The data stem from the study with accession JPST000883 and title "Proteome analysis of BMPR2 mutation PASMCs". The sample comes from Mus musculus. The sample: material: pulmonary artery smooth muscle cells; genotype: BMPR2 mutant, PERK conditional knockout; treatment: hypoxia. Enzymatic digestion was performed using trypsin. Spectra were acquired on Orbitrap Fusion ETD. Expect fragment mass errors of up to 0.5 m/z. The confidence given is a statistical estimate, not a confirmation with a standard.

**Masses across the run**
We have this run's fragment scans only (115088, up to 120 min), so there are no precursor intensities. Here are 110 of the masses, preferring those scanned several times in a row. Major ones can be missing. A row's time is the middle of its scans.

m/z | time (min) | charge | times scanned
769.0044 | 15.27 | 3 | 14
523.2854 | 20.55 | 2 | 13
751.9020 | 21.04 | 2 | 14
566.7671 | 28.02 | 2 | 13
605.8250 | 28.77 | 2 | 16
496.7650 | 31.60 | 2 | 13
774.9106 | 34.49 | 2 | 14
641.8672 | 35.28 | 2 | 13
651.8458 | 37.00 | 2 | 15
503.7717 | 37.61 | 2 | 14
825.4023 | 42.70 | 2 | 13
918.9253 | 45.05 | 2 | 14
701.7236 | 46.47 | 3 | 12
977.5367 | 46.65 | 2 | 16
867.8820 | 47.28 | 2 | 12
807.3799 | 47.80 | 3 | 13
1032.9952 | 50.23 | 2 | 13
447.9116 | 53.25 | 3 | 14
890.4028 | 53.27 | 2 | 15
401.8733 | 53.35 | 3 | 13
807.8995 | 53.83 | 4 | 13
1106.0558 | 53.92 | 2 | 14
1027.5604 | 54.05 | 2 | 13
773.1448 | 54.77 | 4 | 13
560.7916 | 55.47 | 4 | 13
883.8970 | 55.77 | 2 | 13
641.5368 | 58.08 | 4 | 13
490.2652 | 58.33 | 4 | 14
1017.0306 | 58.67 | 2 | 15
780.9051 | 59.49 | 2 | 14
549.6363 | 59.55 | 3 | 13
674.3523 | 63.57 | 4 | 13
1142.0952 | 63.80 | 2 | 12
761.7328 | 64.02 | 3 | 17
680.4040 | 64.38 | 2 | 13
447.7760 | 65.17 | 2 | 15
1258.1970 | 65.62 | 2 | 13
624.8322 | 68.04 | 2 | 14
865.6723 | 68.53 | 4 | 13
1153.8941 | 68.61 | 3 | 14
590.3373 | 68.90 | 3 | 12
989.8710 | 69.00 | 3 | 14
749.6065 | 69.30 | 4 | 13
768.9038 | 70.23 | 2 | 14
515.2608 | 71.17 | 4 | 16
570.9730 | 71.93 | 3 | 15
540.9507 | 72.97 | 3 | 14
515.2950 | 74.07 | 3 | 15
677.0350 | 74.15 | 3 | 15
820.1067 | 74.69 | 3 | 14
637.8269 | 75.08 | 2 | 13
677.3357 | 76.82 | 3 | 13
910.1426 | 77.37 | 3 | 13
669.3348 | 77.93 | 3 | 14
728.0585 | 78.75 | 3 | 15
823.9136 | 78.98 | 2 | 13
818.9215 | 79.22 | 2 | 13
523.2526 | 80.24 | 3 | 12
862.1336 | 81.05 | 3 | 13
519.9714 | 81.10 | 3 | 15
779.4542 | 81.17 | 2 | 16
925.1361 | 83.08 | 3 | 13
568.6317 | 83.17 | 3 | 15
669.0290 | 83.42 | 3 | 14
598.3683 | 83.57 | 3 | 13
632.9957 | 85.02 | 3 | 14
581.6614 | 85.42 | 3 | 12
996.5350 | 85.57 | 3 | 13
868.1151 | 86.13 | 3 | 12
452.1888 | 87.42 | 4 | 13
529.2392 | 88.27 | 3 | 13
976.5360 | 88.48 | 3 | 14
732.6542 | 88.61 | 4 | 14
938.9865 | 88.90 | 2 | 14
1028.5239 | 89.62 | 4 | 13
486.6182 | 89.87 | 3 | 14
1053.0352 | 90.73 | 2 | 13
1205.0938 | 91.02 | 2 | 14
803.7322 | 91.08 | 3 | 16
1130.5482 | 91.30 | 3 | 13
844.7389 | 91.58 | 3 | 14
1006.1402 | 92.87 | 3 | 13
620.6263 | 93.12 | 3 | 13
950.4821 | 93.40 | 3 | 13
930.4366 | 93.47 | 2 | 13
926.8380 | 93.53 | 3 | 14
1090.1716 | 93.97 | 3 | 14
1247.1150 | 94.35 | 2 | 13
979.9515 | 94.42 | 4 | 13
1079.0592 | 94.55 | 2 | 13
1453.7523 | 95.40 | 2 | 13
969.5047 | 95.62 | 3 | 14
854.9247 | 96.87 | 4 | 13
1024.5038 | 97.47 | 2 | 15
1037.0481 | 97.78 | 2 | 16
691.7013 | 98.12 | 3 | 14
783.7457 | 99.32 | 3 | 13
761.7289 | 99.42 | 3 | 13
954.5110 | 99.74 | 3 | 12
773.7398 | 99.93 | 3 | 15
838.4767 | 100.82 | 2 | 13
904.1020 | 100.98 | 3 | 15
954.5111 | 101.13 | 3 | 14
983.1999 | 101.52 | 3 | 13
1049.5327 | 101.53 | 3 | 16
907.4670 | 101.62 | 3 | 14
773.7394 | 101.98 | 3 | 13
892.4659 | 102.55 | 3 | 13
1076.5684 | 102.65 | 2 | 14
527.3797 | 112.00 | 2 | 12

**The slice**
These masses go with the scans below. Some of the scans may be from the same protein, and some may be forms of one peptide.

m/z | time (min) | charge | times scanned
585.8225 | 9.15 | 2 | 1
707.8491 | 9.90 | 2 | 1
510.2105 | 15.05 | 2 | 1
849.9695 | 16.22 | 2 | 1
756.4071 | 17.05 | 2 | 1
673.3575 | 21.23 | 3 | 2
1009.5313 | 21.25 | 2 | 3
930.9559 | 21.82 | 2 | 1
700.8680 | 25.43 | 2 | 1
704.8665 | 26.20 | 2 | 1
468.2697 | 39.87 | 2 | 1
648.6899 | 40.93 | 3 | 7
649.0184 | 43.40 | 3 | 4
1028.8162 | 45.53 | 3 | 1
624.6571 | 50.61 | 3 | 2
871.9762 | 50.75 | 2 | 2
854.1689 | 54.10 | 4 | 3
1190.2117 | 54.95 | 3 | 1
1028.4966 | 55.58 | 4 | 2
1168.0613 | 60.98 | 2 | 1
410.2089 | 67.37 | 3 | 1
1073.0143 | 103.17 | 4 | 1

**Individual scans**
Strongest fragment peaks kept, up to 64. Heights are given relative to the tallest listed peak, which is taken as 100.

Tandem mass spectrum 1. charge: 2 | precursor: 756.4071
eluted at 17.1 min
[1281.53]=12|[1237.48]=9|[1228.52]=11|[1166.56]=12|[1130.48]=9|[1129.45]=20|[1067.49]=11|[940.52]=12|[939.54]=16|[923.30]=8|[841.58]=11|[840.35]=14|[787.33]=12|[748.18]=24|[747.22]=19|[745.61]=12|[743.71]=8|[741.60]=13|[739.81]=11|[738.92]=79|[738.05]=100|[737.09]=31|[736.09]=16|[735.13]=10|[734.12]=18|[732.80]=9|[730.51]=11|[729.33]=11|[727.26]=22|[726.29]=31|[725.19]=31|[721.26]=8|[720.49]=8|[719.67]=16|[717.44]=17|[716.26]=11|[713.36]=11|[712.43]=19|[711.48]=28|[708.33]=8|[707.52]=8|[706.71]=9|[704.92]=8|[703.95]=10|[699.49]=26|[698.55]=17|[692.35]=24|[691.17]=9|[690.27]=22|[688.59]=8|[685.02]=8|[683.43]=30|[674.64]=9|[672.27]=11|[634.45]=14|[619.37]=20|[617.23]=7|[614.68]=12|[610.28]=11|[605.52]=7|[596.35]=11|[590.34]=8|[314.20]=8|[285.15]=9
Fragment assignments: 596.35 y5 | 725.19 y6 | 840.35 y7 | 939.54 y8 | 1067.49 y9 | 634.45 y11²⁺ | 672.27 b6 | 787.33 b7 | 1166.56 b10 | 1237.48 b11 | 747.22 p-H2O²⁺
Assignment: DESLKVDEHLAKK
How sure: confident
Lower-ranked matches: nothing close
Protein: Annexin A3 (Anxa3, O35639)

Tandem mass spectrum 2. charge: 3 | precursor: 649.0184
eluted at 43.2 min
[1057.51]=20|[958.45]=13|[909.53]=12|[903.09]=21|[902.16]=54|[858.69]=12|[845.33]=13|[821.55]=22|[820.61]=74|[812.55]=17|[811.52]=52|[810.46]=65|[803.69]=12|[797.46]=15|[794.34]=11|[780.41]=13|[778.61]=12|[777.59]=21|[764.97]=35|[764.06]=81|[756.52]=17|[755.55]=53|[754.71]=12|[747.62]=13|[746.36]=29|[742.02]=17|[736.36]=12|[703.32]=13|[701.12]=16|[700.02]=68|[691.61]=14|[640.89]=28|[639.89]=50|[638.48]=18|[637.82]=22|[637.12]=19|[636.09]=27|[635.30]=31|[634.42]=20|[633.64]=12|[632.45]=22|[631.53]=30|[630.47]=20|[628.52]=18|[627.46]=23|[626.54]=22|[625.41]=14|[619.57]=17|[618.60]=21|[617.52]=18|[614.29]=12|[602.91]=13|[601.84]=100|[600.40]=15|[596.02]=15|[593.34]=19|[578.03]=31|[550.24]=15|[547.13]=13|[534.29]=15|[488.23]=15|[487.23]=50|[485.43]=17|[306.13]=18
Fragment assignments: 485.43 y8²⁺ | 578.03 y10²⁺ | 635.30 y11²⁺ | 700.02 y12²⁺ | 764.06 y13²⁺ | 820.61 y14²⁺ | 902.16 y15²⁺ | 601.84 y15³⁺ | 306.13 b3
Assignment: AAYLQEN[+0.9840]GKPLDEVLRK
How sure: likely
Lower-ranked matches: AAYLQENGKPLDEVLR[+0.9840]K (unlikely)
Positional isomers that this scan does not fully resolve.
Protein: Annexin A1 (Anxa1, P10107)

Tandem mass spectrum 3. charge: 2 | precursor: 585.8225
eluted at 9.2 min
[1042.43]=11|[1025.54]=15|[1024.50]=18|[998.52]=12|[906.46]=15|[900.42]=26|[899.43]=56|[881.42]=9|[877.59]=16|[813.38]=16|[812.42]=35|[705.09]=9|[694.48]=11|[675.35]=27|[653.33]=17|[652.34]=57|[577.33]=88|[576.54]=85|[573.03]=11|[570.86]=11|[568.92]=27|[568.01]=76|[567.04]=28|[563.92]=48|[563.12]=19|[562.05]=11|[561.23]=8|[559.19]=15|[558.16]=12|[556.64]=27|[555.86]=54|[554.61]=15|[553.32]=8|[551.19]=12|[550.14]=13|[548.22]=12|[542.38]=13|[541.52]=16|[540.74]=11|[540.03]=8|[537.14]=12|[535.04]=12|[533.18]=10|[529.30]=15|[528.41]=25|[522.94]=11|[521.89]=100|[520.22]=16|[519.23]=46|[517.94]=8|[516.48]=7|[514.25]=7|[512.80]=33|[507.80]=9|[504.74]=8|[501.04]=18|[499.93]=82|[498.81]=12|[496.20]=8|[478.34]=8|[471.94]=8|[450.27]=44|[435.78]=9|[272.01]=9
Fragment assignments: 519.23 y5 | 675.35 y6 | 812.42 y7 | 899.43 y8 | 450.27 y8²⁺ | 998.52 y9 | 499.93 y9²⁺ | 272.01 b3 | 496.20 b5 | 652.34 b6 | 1024.50 b10 | 512.80 b10²⁺ | 881.42 y8-H2O | 576.54 p-H2O²⁺ | 520.22 y5 13C | 653.33 b6 13C | 813.38 y7 13C | 900.42 y8 13C
Assignment: TAVSHRPGAFK
How sure: confident
Lower-ranked matches: nothing close
Protein: Myeloid-derived growth factor (Mydgf, Q9CPT4)

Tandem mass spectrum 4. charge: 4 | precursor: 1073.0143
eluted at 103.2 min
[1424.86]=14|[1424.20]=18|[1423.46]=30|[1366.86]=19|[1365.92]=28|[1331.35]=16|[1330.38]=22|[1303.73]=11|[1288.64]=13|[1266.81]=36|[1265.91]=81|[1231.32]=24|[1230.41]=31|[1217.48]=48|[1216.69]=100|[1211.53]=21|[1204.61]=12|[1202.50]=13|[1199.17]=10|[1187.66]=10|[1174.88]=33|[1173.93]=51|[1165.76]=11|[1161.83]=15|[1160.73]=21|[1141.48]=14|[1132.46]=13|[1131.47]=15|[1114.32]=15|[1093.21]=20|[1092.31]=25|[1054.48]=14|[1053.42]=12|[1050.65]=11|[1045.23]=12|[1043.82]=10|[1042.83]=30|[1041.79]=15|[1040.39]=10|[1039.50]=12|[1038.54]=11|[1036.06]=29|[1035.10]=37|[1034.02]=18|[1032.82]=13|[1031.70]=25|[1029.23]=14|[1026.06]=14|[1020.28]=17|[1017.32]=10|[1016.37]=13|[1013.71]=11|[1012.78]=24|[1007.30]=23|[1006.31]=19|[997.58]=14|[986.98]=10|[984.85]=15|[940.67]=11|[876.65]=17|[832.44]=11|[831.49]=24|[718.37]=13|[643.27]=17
Fragment assignments: 718.37 y6 | 831.49 y7 | 1031.70 y9 | 1160.73 y10 | 1006.31 y18²⁺ | 1041.79 y19²⁺ | 1173.93 y21²⁺ | 1230.41 y22²⁺ | 1265.91 y23²⁺ | 1330.38 y24²⁺ | 1365.92 y25²⁺ | 1423.46 y26²⁺ | 1216.69 y33³⁺ | 643.27 b6 | 1016.37 b9 | 1131.47 b10 | 1202.50 b11 | 1092.31 y20²⁺ or y30³⁺ | 1288.64 y11 or a12 | 832.44 y7 13C | 1017.32 b9 13C | 1032.82 y9 13C | 1132.46 b10 13C | 1161.83 y10 13C
Assignment: GSVHDFPEFDANQDAEALYTAMKGFGSDKESILELITSR
How sure: confident
Lower-ranked matches: nothing close
Protein: Annexin A6 (Anxa6, P14824)

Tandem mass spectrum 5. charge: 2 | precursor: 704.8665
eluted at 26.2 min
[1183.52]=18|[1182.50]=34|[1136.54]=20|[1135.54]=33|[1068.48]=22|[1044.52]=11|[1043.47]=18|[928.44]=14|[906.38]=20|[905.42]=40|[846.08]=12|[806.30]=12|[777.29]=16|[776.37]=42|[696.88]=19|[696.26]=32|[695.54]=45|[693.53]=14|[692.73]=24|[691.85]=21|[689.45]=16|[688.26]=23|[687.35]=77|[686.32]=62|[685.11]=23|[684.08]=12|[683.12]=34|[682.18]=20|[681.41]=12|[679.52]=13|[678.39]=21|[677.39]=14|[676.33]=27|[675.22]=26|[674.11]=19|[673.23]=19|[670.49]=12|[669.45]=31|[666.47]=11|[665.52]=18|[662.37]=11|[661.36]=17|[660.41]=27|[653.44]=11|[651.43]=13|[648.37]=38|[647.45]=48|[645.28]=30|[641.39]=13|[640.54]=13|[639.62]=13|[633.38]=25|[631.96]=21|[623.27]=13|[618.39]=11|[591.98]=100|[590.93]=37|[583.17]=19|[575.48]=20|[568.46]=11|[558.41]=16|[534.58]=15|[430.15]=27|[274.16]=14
Fragment assignments: 274.16 y3 | 430.15 y4 | 558.41 y5 | 645.28 y6 | 776.37 y7 | 905.42 y8 | 1068.48 y9 | 1182.50 y10 | 591.98 y10²⁺ | 633.38 b5 | 1135.54 b9 | 695.54 p-H2O²⁺ | 777.29 y7 13C | 906.38 y8 13C | 1136.54 b9 13C | 1183.52 y10 13C
Assignment: LINYEMSKRPSA
How sure: confident
Lower-ranked matches: nothing close
Protein: Mitochondrial pyruvate carrier 1 (Mpc1, P63030)

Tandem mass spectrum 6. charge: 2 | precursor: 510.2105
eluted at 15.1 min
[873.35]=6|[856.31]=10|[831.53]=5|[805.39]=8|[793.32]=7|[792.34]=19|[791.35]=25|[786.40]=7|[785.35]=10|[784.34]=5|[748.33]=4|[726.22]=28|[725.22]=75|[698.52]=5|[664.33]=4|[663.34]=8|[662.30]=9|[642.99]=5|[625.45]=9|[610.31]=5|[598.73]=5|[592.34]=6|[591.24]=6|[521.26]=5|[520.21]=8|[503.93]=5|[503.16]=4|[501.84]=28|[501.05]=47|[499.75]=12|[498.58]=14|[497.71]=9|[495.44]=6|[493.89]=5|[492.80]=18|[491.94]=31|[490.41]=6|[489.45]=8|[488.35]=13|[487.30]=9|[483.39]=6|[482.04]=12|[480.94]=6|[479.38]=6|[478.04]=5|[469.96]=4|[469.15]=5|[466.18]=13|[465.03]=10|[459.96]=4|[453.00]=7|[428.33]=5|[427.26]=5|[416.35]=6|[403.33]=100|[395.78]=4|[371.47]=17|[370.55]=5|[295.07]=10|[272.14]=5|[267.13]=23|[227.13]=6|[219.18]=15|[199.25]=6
Fragment assignments: 610.31 y5 | 725.22 y6 | 856.31 y7 | 295.07 b2 | 873.35 b7 | 784.34 b6-H2O | 785.35 b6-NH3 | 267.13 a2 | 501.05 p-H2O²⁺ | 726.22 y6 13C
Assignment: YMDNDYAK
How sure: possible
Lower-ranked matches: nothing close
Protein: Gamma-soluble NSF attachment protein (Napg, Q9CWZ7), if the peptide is right

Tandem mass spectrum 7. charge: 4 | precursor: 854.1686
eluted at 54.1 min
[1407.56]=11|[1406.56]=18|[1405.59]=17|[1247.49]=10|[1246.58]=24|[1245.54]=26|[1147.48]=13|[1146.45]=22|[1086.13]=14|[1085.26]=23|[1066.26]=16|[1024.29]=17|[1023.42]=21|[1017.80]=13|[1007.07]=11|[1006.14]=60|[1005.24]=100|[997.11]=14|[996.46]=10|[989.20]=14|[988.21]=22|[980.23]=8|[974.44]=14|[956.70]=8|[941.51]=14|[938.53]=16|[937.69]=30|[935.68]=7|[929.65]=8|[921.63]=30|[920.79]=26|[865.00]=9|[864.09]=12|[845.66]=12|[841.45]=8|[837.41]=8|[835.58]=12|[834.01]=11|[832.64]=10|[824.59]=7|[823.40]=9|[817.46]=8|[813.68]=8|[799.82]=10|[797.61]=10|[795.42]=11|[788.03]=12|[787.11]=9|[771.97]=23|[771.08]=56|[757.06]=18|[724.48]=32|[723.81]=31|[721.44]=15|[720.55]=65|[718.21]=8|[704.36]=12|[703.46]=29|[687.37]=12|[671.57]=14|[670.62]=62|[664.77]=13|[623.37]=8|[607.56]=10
Fragment assignments: 687.37 y7 | 720.55 y14²⁺ | 771.08 y15²⁺ | 864.09 y16²⁺ | 920.79 y17²⁺ | 956.70 y18²⁺ | 1005.24 y19²⁺ | 670.62 y19³⁺ | 1085.26 y20²⁺ | 723.81 y20³⁺ | 1023.42 y28³⁺ | 823.40 b7 | 1146.45 b10 | 1245.54 b11 | 623.37 b11²⁺ | 1405.59 b12 | 703.46 b12²⁺ | 937.69 b16²⁺ | 988.21 b17²⁺ | 1147.48 b10 13C | 1246.58 b11 13C | 1406.56 b12 13C
Assignment: AFQFVETHGEVC[+57.0215]PANWTPESPTIKPSPTASK
How sure: confident
Lower-ranked matches: nothing close
Protein: Thioredoxin-dependent peroxide reductase, mitochondrial (Prdx3, P20108)

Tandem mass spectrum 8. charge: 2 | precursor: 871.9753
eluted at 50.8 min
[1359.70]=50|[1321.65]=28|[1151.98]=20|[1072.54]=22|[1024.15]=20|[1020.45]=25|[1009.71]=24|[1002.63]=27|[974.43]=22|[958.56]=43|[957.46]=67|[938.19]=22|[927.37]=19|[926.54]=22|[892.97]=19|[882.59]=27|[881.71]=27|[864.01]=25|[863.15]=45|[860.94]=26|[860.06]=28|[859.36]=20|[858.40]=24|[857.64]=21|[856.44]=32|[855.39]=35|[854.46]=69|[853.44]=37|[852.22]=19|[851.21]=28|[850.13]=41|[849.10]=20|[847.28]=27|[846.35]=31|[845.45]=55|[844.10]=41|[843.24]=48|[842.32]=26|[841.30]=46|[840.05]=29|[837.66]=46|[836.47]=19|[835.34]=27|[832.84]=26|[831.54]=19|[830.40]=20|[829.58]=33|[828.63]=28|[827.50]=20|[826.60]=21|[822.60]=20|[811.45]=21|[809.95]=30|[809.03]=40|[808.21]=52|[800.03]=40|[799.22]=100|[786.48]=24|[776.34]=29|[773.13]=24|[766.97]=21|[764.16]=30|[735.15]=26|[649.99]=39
Fragment assignments: 957.46 y7 | 1072.54 y8 | 649.99 y10²⁺ | 764.16 y12²⁺ | 828.63 y13²⁺ | 786.48 b7 | 1321.65 b11 | 863.15 p-H2O²⁺ | 958.56 y7 13C
Assignment: SEIDLLDIRHEFKK
How sure: confident
Lower-ranked matches: nothing close
Protein: Annexin A3 (Anxa3, O35639)

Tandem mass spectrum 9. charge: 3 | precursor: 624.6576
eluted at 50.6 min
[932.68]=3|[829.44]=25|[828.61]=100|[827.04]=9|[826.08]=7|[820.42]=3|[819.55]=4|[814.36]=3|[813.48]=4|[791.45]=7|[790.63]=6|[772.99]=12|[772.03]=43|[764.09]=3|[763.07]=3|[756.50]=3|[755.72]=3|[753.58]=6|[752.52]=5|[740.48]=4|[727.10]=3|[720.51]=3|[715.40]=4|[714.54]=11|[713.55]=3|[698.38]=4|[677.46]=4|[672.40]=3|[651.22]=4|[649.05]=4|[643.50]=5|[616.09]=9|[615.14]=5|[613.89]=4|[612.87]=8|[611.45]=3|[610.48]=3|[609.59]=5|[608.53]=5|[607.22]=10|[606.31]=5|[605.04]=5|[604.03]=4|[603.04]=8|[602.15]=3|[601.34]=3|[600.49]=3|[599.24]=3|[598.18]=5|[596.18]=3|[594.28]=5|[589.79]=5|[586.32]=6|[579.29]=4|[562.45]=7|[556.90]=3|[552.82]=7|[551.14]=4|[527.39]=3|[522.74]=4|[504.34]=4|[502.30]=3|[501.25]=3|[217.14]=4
Fragment assignments: 713.55 y5 | 714.54 y11²⁺ | 772.03 y12²⁺ | 828.61 y13²⁺ | 217.14 b2
Assignment: SEIDMNEIKVFYQKK
How sure: confident
Lower-ranked matches: nothing close
Protein: Annexin A1 (Anxa1, P10107)

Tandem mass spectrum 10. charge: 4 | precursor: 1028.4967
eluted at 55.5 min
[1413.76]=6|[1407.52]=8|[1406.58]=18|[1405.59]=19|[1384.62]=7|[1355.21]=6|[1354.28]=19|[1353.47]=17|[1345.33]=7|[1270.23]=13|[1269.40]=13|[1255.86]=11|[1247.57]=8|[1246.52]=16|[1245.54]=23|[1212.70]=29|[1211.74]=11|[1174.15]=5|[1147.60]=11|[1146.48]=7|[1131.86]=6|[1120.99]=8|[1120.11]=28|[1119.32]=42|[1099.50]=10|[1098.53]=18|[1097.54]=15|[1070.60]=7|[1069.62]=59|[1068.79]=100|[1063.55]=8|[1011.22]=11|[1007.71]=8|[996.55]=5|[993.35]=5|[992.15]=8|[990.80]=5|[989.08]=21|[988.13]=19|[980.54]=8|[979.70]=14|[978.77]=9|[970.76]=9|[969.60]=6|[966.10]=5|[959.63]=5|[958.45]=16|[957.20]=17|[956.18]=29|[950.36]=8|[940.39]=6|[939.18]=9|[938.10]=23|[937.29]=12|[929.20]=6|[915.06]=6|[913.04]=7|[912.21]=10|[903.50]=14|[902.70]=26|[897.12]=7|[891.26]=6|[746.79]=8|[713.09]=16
Fragment assignments: 912.21 y16²⁺ | 1068.79 y19²⁺ | 1119.32 y20²⁺ | 1269.40 y22²⁺ | 1353.47 y24²⁺ | 902.70 y24³⁺ | 989.08 y26³⁺ | 1146.48 b10 | 1245.54 b11 | 1405.59 b12 | 988.13 b17²⁺ | 1246.52 b11 13C | 1406.58 b12 13C
Assignment: AFQFVETHGEVC[+57.0215]PANWTPESPTIKPSPTASKEYFEK with an M+1 precursor
How sure: possible
Lower-ranked matches: nothing close
Protein: Thioredoxin-dependent peroxide reductase, mitochondrial (Prdx3, P20108), if the peptide is right

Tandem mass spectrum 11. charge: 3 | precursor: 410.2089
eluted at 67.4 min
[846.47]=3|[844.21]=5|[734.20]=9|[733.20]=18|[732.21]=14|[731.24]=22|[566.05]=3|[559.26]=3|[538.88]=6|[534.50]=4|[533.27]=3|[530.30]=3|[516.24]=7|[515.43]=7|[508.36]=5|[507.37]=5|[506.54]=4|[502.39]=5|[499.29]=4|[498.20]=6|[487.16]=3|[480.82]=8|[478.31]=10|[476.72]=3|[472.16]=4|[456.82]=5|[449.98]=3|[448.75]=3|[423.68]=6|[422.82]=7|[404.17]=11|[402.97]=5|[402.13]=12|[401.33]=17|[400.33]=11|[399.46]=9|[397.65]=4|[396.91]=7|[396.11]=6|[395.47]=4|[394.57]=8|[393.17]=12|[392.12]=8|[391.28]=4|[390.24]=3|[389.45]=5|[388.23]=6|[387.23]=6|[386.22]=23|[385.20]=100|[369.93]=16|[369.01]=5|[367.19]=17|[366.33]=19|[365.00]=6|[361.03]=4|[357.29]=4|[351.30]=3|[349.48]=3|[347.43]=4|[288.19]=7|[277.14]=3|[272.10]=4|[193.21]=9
Fragment assignments: 385.20 y3 | 193.21 y3²⁺ | 731.24 y6 | 366.33 y6²⁺ | 498.20 b7 | 404.17 p-H2O³⁺ | 386.22 y3 13C
Assignment: AAAAAAAAQM[+15.9949]HTK
How sure: unlikely
Lower-ranked matches: ENISDPTSPLR (unlikely)
Another sequence also explains some of the peaks.
Protein: Microtubule cross-linking factor 3 (Mtcl3, Q6NZL0), if the peptide is right

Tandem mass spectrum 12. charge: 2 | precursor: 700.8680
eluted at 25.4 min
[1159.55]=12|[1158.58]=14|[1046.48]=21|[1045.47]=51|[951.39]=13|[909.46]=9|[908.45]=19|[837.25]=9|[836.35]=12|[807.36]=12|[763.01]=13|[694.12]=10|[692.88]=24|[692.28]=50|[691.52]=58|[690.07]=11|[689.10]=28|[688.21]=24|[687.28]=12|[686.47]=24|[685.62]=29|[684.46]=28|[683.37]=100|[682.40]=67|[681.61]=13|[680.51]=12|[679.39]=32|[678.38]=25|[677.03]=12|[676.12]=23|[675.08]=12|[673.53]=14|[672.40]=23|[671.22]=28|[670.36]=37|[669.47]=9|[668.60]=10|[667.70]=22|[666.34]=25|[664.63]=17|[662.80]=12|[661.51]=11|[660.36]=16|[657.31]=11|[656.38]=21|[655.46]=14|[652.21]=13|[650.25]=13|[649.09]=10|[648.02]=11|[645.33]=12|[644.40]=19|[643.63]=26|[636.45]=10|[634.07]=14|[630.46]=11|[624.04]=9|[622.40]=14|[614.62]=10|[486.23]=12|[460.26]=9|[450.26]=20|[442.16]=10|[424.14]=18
Fragment assignments: 450.26 y3 | 807.36 y6 | 908.45 y7 | 1045.47 y8 | 1158.58 y9 | 836.35 b7 | 951.39 b8 | 691.52 p-H2O²⁺ | 909.46 y7 13C | 1046.48 y8 13C | 1159.55 y9 13C
Assignment: NKIHTLEDFQR
How sure: confident
Lower-ranked matches: nothing close
Protein: 3-hydroxyacyl-CoA dehydrogenase type-2 (Hsd17b10, A2AFQ2)

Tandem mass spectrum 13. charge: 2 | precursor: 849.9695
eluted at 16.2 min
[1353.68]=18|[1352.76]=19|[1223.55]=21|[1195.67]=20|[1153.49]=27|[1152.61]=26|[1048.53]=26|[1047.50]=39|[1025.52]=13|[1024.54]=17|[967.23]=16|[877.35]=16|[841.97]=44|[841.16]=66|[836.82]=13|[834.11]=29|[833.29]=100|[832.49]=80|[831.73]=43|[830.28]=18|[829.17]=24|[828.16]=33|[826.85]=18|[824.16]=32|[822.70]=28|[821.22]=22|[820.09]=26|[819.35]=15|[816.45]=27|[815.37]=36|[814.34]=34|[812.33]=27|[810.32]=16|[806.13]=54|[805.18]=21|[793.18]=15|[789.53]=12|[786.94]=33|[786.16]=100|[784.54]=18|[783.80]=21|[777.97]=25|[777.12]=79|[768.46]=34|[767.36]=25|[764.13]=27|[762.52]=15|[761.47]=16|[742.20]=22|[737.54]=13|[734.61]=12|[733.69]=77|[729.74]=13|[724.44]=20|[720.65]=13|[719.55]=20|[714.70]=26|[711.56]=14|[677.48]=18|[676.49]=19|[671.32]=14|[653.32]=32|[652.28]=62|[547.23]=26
Relative to scan 3, this peptide measures about 528.29 Da heavier. Recurring here: that scan's b6 and b10. Shifted by that mass: that scan's y5 to 1047.50 (y10 here).
Fragment assignments: 547.23 y5 | 1047.50 y10 | 652.28 b6 | 877.35 b9 | 1024.54 b10 | 1152.61 b11 | 1223.55 b12 | 1352.76 b13 | 841.16 p-H2O²⁺ | 653.32 b6 13C | 1025.52 b10 13C | 1048.53 y10 13C | 1353.68 b13 13C
Assignment: TAVSHRPGAFKAELSK
How sure: confident
Lower-ranked matches: nothing close
Protein: Myeloid-derived growth factor (Mydgf, Q9CPT4)

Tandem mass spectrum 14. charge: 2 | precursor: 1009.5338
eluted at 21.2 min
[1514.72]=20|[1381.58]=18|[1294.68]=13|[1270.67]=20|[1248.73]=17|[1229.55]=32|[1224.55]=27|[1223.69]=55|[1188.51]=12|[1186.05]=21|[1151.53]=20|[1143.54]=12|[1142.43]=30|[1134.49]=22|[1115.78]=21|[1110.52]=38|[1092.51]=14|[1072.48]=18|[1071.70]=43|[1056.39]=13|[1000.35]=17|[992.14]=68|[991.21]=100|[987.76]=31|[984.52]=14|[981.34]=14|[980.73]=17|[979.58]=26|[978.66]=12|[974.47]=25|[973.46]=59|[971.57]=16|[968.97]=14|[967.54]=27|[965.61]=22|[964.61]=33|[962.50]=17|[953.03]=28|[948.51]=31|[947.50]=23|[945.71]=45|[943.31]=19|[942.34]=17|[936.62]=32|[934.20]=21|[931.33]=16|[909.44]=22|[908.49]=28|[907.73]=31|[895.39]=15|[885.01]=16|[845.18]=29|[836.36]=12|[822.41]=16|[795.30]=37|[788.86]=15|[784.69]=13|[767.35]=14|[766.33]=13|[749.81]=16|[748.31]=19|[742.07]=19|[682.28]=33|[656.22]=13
Fragment assignments: 748.31 y7 | 947.50 y9 | 1110.52 y10 | 1223.69 y11 | 953.03 y18²⁺ | 682.28 b7 | 795.30 b8 | 1142.43 b11 | 1270.67 b12 | 1514.72 b14 | 936.62 b18²⁺ | 1092.51 y10-H2O | 767.35 a8 | 1000.35 p-H2O²⁺ | 1143.54 b11 13C | 1224.55 y11 13C
Assignment: ITDSAGHILYAKEDATKGK
How sure: confident
Lower-ranked matches: nothing close
Protein: Transmembrane emp24 domain-containing protein 10 (Tmed10, Q9D1D4)

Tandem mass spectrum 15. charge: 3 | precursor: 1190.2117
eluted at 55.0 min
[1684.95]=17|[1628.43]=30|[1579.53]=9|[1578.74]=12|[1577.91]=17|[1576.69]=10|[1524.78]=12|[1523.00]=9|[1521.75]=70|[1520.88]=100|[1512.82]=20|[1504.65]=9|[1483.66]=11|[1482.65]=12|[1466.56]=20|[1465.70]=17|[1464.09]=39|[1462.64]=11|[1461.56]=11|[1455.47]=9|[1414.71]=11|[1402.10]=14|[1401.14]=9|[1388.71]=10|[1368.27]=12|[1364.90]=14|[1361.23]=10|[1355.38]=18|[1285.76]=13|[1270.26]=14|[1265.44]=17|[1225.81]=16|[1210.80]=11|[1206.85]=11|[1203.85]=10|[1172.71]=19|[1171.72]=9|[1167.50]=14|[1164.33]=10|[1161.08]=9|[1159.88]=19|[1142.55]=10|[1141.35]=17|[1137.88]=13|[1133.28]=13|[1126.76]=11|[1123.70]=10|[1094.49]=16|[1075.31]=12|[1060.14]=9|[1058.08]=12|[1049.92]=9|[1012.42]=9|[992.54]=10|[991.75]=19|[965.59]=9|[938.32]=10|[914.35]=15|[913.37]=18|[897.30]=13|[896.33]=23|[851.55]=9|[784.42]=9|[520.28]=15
Fragment assignments: 520.28 y4 | 784.42 y6 | 913.37 y7 | 1012.42 y8 | 1461.56 y12 | 1576.69 y13 | 1364.90 y23²⁺ | 1520.88 y27²⁺ | 1577.91 y28²⁺ | 1628.43 y29²⁺ | 1684.95 y30²⁺ | 1133.28 b22²⁺ | 1524.78 b28²⁺ | 896.33 y7-NH3 | 897.30 y7-NH3 13C | 1462.64 y12 13C
Assignment: AQITNPSGASTEC[+57.0215]FVKDNADGTYQVEYTPFEK with an M+1 precursor
How sure: likely
Lower-ranked matches: AQITNPSGASTEC[+57.0215]FVKDNADGTYQ[+0.9840]VEYTPFEK (unlikely)
Protein: Filamin-B (Flnb, Q80X90), if the peptide is right

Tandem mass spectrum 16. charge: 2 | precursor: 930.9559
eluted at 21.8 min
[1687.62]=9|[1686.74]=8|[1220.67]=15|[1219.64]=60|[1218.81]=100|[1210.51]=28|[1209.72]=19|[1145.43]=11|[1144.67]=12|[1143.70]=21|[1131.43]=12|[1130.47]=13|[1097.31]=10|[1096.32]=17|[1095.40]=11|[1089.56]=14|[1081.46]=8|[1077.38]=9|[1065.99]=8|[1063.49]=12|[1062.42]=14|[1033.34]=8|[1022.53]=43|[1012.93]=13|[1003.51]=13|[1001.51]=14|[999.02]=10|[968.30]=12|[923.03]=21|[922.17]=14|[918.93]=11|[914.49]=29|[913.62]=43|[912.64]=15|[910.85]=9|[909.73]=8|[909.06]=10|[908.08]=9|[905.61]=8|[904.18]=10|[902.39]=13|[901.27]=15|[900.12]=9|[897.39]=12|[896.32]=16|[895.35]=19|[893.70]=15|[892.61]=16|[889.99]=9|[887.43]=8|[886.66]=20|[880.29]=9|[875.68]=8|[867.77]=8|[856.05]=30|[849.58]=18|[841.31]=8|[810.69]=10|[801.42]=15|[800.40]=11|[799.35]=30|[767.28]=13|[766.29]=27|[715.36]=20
Fragment assignments: 799.35 y6 | 1001.51 y8 | 1130.47 y9 | 1062.42 b9 | 1686.74 b14 | 922.17 p-H2O²⁺ | 800.40 y6 13C | 1131.43 y9 13C | 1687.62 b14 13C
Assignment: NKFNQVESDKLHMDR
How sure: probable
Lower-ranked matches: nothing close
Protein: Polypeptide N-acetylgalactosaminyltransferase 2 (Galnt2, Q6PB93)

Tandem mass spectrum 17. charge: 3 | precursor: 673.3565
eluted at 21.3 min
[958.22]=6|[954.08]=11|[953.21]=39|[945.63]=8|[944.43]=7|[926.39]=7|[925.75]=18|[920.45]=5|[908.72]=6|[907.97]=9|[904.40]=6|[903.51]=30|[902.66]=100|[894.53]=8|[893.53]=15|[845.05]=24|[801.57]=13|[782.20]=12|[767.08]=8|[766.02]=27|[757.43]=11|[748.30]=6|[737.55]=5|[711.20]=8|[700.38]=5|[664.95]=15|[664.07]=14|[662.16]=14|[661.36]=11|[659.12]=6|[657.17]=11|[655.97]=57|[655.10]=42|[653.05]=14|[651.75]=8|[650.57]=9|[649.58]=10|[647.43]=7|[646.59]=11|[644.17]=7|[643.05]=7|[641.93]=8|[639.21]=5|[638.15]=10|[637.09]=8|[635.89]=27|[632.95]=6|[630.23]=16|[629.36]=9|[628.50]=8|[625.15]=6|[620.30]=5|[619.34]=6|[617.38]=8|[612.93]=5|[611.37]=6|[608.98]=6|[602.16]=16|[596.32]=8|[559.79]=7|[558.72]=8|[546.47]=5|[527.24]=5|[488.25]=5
Fragment assignments: 619.34 y6 | 748.30 y7 | 737.55 y13²⁺ | 766.02 y14²⁺ | 801.57 y15²⁺ | 845.05 y16²⁺ | 902.66 y17²⁺ | 953.21 y18²⁺ | 488.25 b5 | 700.38 b13²⁺ | 907.97 b17²⁺ | 635.89 b12²⁺ or y18³⁺
Assignment: ITDSAGHILYAKEDATKGK
How sure: confident
Lower-ranked matches: nothing close
Protein: Transmembrane emp24 domain-containing protein 10 (Tmed10, Q9D1D4)

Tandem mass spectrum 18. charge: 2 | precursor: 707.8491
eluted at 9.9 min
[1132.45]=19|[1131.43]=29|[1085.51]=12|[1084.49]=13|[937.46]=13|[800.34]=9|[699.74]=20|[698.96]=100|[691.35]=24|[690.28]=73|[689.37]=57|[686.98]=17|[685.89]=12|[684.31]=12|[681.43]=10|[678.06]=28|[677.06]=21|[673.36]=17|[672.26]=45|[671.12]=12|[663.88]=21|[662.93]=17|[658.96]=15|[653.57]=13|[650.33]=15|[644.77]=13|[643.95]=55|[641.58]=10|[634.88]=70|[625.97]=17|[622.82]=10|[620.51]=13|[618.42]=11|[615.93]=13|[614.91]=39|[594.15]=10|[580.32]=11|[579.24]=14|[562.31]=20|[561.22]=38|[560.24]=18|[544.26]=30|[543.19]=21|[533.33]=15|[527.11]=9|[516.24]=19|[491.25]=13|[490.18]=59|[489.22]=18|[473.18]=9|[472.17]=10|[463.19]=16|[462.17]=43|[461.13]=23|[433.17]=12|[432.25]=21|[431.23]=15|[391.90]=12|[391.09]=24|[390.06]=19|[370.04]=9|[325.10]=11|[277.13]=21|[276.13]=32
Fragment assignments: 800.34 y7 | 937.46 y8 | 1084.49 y9 | 643.95 y11²⁺ | 1131.43 b10 | 461.13 b4-NH3 | 684.31 b6-H2O | 634.88 b11²⁺ or y11-H2O²⁺ | 698.96 p-H2O²⁺ | 1132.45 b10 13C
Assignment: KSDFHSQMAVHK
How sure: confident
Lower-ranked matches: nothing close
Protein: Fibroblast growth factor receptor 1 (Fgfr1, P16092)

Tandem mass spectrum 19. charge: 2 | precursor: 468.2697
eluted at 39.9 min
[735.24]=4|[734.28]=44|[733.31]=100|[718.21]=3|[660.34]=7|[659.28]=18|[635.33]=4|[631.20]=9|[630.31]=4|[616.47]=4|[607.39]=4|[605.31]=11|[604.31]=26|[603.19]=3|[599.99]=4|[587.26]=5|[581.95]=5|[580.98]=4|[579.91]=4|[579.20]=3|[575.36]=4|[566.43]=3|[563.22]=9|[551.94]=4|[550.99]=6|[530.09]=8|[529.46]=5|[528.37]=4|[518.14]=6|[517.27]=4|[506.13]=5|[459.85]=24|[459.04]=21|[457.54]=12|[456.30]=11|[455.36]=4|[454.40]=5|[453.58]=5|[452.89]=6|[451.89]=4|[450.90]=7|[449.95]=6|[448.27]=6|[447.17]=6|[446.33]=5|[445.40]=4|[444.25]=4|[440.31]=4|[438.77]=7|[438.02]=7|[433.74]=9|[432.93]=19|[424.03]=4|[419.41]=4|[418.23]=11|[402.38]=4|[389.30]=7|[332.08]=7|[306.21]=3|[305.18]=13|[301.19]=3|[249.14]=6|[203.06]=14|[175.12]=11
Fragment assignments: 305.18 y3 | 418.23 y4 | 616.47 y6 | 518.14 b4 | 631.20 b5 | 718.21 b6 | 459.04 p-H2O²⁺ | 419.41 y4 13C
Assignment: YRTPLSAK
How sure: likely
Lower-ranked matches: nothing close
Protein: Transmembrane channel-like protein 8 (Tmc8, Q7TN58), if the peptide is right

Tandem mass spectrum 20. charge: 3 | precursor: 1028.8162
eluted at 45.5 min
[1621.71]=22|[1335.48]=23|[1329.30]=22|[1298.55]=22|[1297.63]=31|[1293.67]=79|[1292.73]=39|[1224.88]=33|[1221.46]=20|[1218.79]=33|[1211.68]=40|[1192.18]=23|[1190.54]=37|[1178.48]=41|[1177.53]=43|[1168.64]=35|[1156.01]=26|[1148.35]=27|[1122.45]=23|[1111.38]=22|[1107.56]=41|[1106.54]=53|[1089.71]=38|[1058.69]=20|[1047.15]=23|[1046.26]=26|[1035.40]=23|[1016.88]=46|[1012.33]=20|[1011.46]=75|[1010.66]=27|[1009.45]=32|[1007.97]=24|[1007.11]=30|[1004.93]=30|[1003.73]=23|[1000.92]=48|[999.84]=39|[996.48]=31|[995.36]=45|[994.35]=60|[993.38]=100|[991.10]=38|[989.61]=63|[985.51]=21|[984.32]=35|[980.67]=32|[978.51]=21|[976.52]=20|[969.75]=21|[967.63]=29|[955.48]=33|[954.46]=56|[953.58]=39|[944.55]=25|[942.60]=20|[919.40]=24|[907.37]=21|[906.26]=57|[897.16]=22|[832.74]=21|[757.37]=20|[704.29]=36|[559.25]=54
Fragment assignments: 704.29 y6 | 906.26 y8 | 993.38 y9 | 1106.54 y10 | 1177.53 y11 | 1621.71 y15 | 1211.68 y21²⁺ | 967.63 y25³⁺ | 1035.40 b9 | 1335.48 b11 | 832.74 b14²⁺ | 897.16 b15²⁺ | 954.46 b16²⁺ | 1292.73 y12 or y22²⁺ | 907.37 y8 13C | 994.35 y9 13C | 1107.56 y10 13C
Assignment: AIN[+0.9840]EAYKEDYHKSLEDALSSDTSGHFR
How sure: unlikely
Lower-ranked matches: AINEAYKEDYHKSLEDALSSDTSGHFR with an M+1 precursor (unlikely)
Protein: Annexin A6 (Anxa6, P14824), if the peptide is right

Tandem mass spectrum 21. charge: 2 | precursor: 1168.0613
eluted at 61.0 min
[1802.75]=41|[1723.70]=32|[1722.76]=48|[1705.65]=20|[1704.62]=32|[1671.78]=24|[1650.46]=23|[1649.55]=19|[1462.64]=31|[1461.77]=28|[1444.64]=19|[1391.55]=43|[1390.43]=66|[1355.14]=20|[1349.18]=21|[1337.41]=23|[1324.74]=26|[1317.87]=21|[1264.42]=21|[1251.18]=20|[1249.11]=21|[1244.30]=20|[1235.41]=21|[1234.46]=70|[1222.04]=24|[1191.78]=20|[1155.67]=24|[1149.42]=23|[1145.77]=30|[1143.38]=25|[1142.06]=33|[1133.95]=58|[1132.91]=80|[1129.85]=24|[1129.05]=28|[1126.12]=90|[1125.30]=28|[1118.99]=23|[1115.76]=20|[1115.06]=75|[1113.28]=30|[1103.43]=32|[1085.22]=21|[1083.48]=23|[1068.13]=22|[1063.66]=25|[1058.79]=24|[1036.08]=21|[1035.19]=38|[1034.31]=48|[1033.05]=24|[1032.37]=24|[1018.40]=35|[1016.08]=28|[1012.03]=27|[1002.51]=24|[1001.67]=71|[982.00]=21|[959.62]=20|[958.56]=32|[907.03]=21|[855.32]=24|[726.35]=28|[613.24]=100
Fragment assignments: 613.24 y5 | 726.35 y6 | 855.32 y7 | 1018.40 y8 | 1234.46 y10 | 1390.43 y12 | 1802.75 y16 | 1068.13 y20²⁺ | 1722.76 b17 | 1083.48 b12-H2O | 1462.64 b15-H2O | 1235.41 y10 13C | 1391.55 y12 13C | 1723.70 b17 13C
Assignment: LSSSGTPMLAGVSEYELPEDPR
How sure: confident
Lower-ranked matches: nothing close
Protein: Fibroblast growth factor receptor 1 (Fgfr1, P16092)

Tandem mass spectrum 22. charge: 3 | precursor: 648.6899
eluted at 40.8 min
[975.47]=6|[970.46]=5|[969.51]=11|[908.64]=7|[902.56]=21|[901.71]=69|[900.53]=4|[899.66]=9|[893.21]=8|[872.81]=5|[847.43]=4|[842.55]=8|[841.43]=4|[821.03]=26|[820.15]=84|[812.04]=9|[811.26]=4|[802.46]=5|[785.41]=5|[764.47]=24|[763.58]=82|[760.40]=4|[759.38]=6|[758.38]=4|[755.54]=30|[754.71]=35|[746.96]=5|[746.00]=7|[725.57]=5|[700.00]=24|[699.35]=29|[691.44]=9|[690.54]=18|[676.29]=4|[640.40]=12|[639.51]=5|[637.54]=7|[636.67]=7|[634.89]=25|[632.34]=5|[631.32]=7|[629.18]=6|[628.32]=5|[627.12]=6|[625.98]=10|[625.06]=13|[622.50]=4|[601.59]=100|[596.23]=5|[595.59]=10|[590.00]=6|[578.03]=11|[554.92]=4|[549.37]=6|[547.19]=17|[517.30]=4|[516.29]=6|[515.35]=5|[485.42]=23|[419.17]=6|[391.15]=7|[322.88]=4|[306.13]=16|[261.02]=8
Fragment assignments: 515.35 y4 | 759.38 y6 | 969.51 y8 | 485.42 y8²⁺ | 549.37 y9²⁺ | 578.03 y10²⁺ | 634.89 y11²⁺ | 699.35 y12²⁺ | 763.58 y13²⁺ | 820.15 y14²⁺ | 901.71 y15²⁺ | 601.59 y15³⁺ | 625.06 y16³⁺ | 306.13 b3 | 419.17 b4 | 547.19 b5 | 676.29 b6 | 847.43 b8 | 975.47 b9 | 899.66 b16²⁺ | 690.54 y12-H2O²⁺ | 970.46 y8 13C
Assignment: AAYLQENGKPLDEVLRK
How sure: confident
Lower-ranked matches: nothing close
Protein: Annexin A1 (Anxa1, P10107)

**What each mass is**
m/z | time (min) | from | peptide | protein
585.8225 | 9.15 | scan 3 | TAVSHRPGAFK | Mydgf
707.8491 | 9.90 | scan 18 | KSDFHSQMAVHK | Fgfr1
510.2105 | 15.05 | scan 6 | YMDNDYAK (uncertain) | Napg, if the peptide is right
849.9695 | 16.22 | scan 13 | TAVSHRPGAFKAELSK | Mydgf
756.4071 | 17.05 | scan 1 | DESLKVDEHLAKK | Anxa3
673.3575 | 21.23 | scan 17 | ITDSAGHILYAKEDATKGK | Tmed10
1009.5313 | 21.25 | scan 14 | ITDSAGHILYAKEDATKGK | Tmed10
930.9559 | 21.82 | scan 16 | NKFNQVESDKLHMDR | Galnt2
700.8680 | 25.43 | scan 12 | NKIHTLEDFQR | Hsd17b10
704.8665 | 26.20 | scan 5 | LINYEMSKRPSA | Mpc1
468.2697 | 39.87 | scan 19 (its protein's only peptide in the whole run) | YRTPLSAK (uncertain) | Tmc8, if the peptide is right (rests on one peptide)
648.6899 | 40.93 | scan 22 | AAYLQENGKPLDEVLRK | Anxa1
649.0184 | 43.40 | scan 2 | AAYLQEN[+0.9840]GKPLDEVLRK (site uncertain) | Anxa1
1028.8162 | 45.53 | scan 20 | AIN[+0.9840]EAYKEDYHKSLEDALSSDTSGHFR (only a guess) | Anxa6, if the peptide is right
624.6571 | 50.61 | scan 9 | SEIDMNEIKVFYQKK | Anxa1
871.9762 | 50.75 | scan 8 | SEIDLLDIRHEFKK | Anxa3
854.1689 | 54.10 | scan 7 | AFQFVETHGEVC[+57.0215]PANWTPESPTIKPSPTASK | Prdx3
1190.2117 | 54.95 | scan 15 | AQITNPSGASTEC[+57.0215]FVKDNADGTYQVEYTPFEK with an M+1 precursor (uncertain) | Flnb, if the peptide is right
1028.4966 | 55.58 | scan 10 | AFQFVETHGEVC[+57.0215]PANWTPESPTIKPSPTASKEYFEK with an M+1 precursor (uncertain) | Prdx3, if the peptide is right
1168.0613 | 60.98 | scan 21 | LSSSGTPMLAGVSEYELPEDPR | Fgfr1
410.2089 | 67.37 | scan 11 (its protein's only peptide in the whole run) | AAAAAAAAQM[+15.9949]HTK (only a guess) | Mtcl3, if the peptide is right (rests on one peptide)
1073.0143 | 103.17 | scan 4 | GSVHDFPEFDANQDAEALYTAMKGFGSDKESILELITSR | Anxa6

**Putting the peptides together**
- Scans 1 and 8: 2 peptides of Annexin A3 (Anxa3, O35639). These scans cover residues 165-177 and 280-293 of its 323 residues.
- Scans 2, 9 and 22: 2 peptides of Annexin A1 (Anxa1, P10107). These scans cover residues 82-98 and 304-318 of its 346 residues.
- Scans 3 and 13: 2 peptides of Myeloid-derived growth factor (Mydgf, Q9CPT4). These scans cover residues 139-154 of its 166 residues.
- Scans 18 and 21: 2 peptides of Fibroblast growth factor receptor 1 (Fgfr1, P16092). These scans cover residues 405-416 and 449-470 of its 822 residues.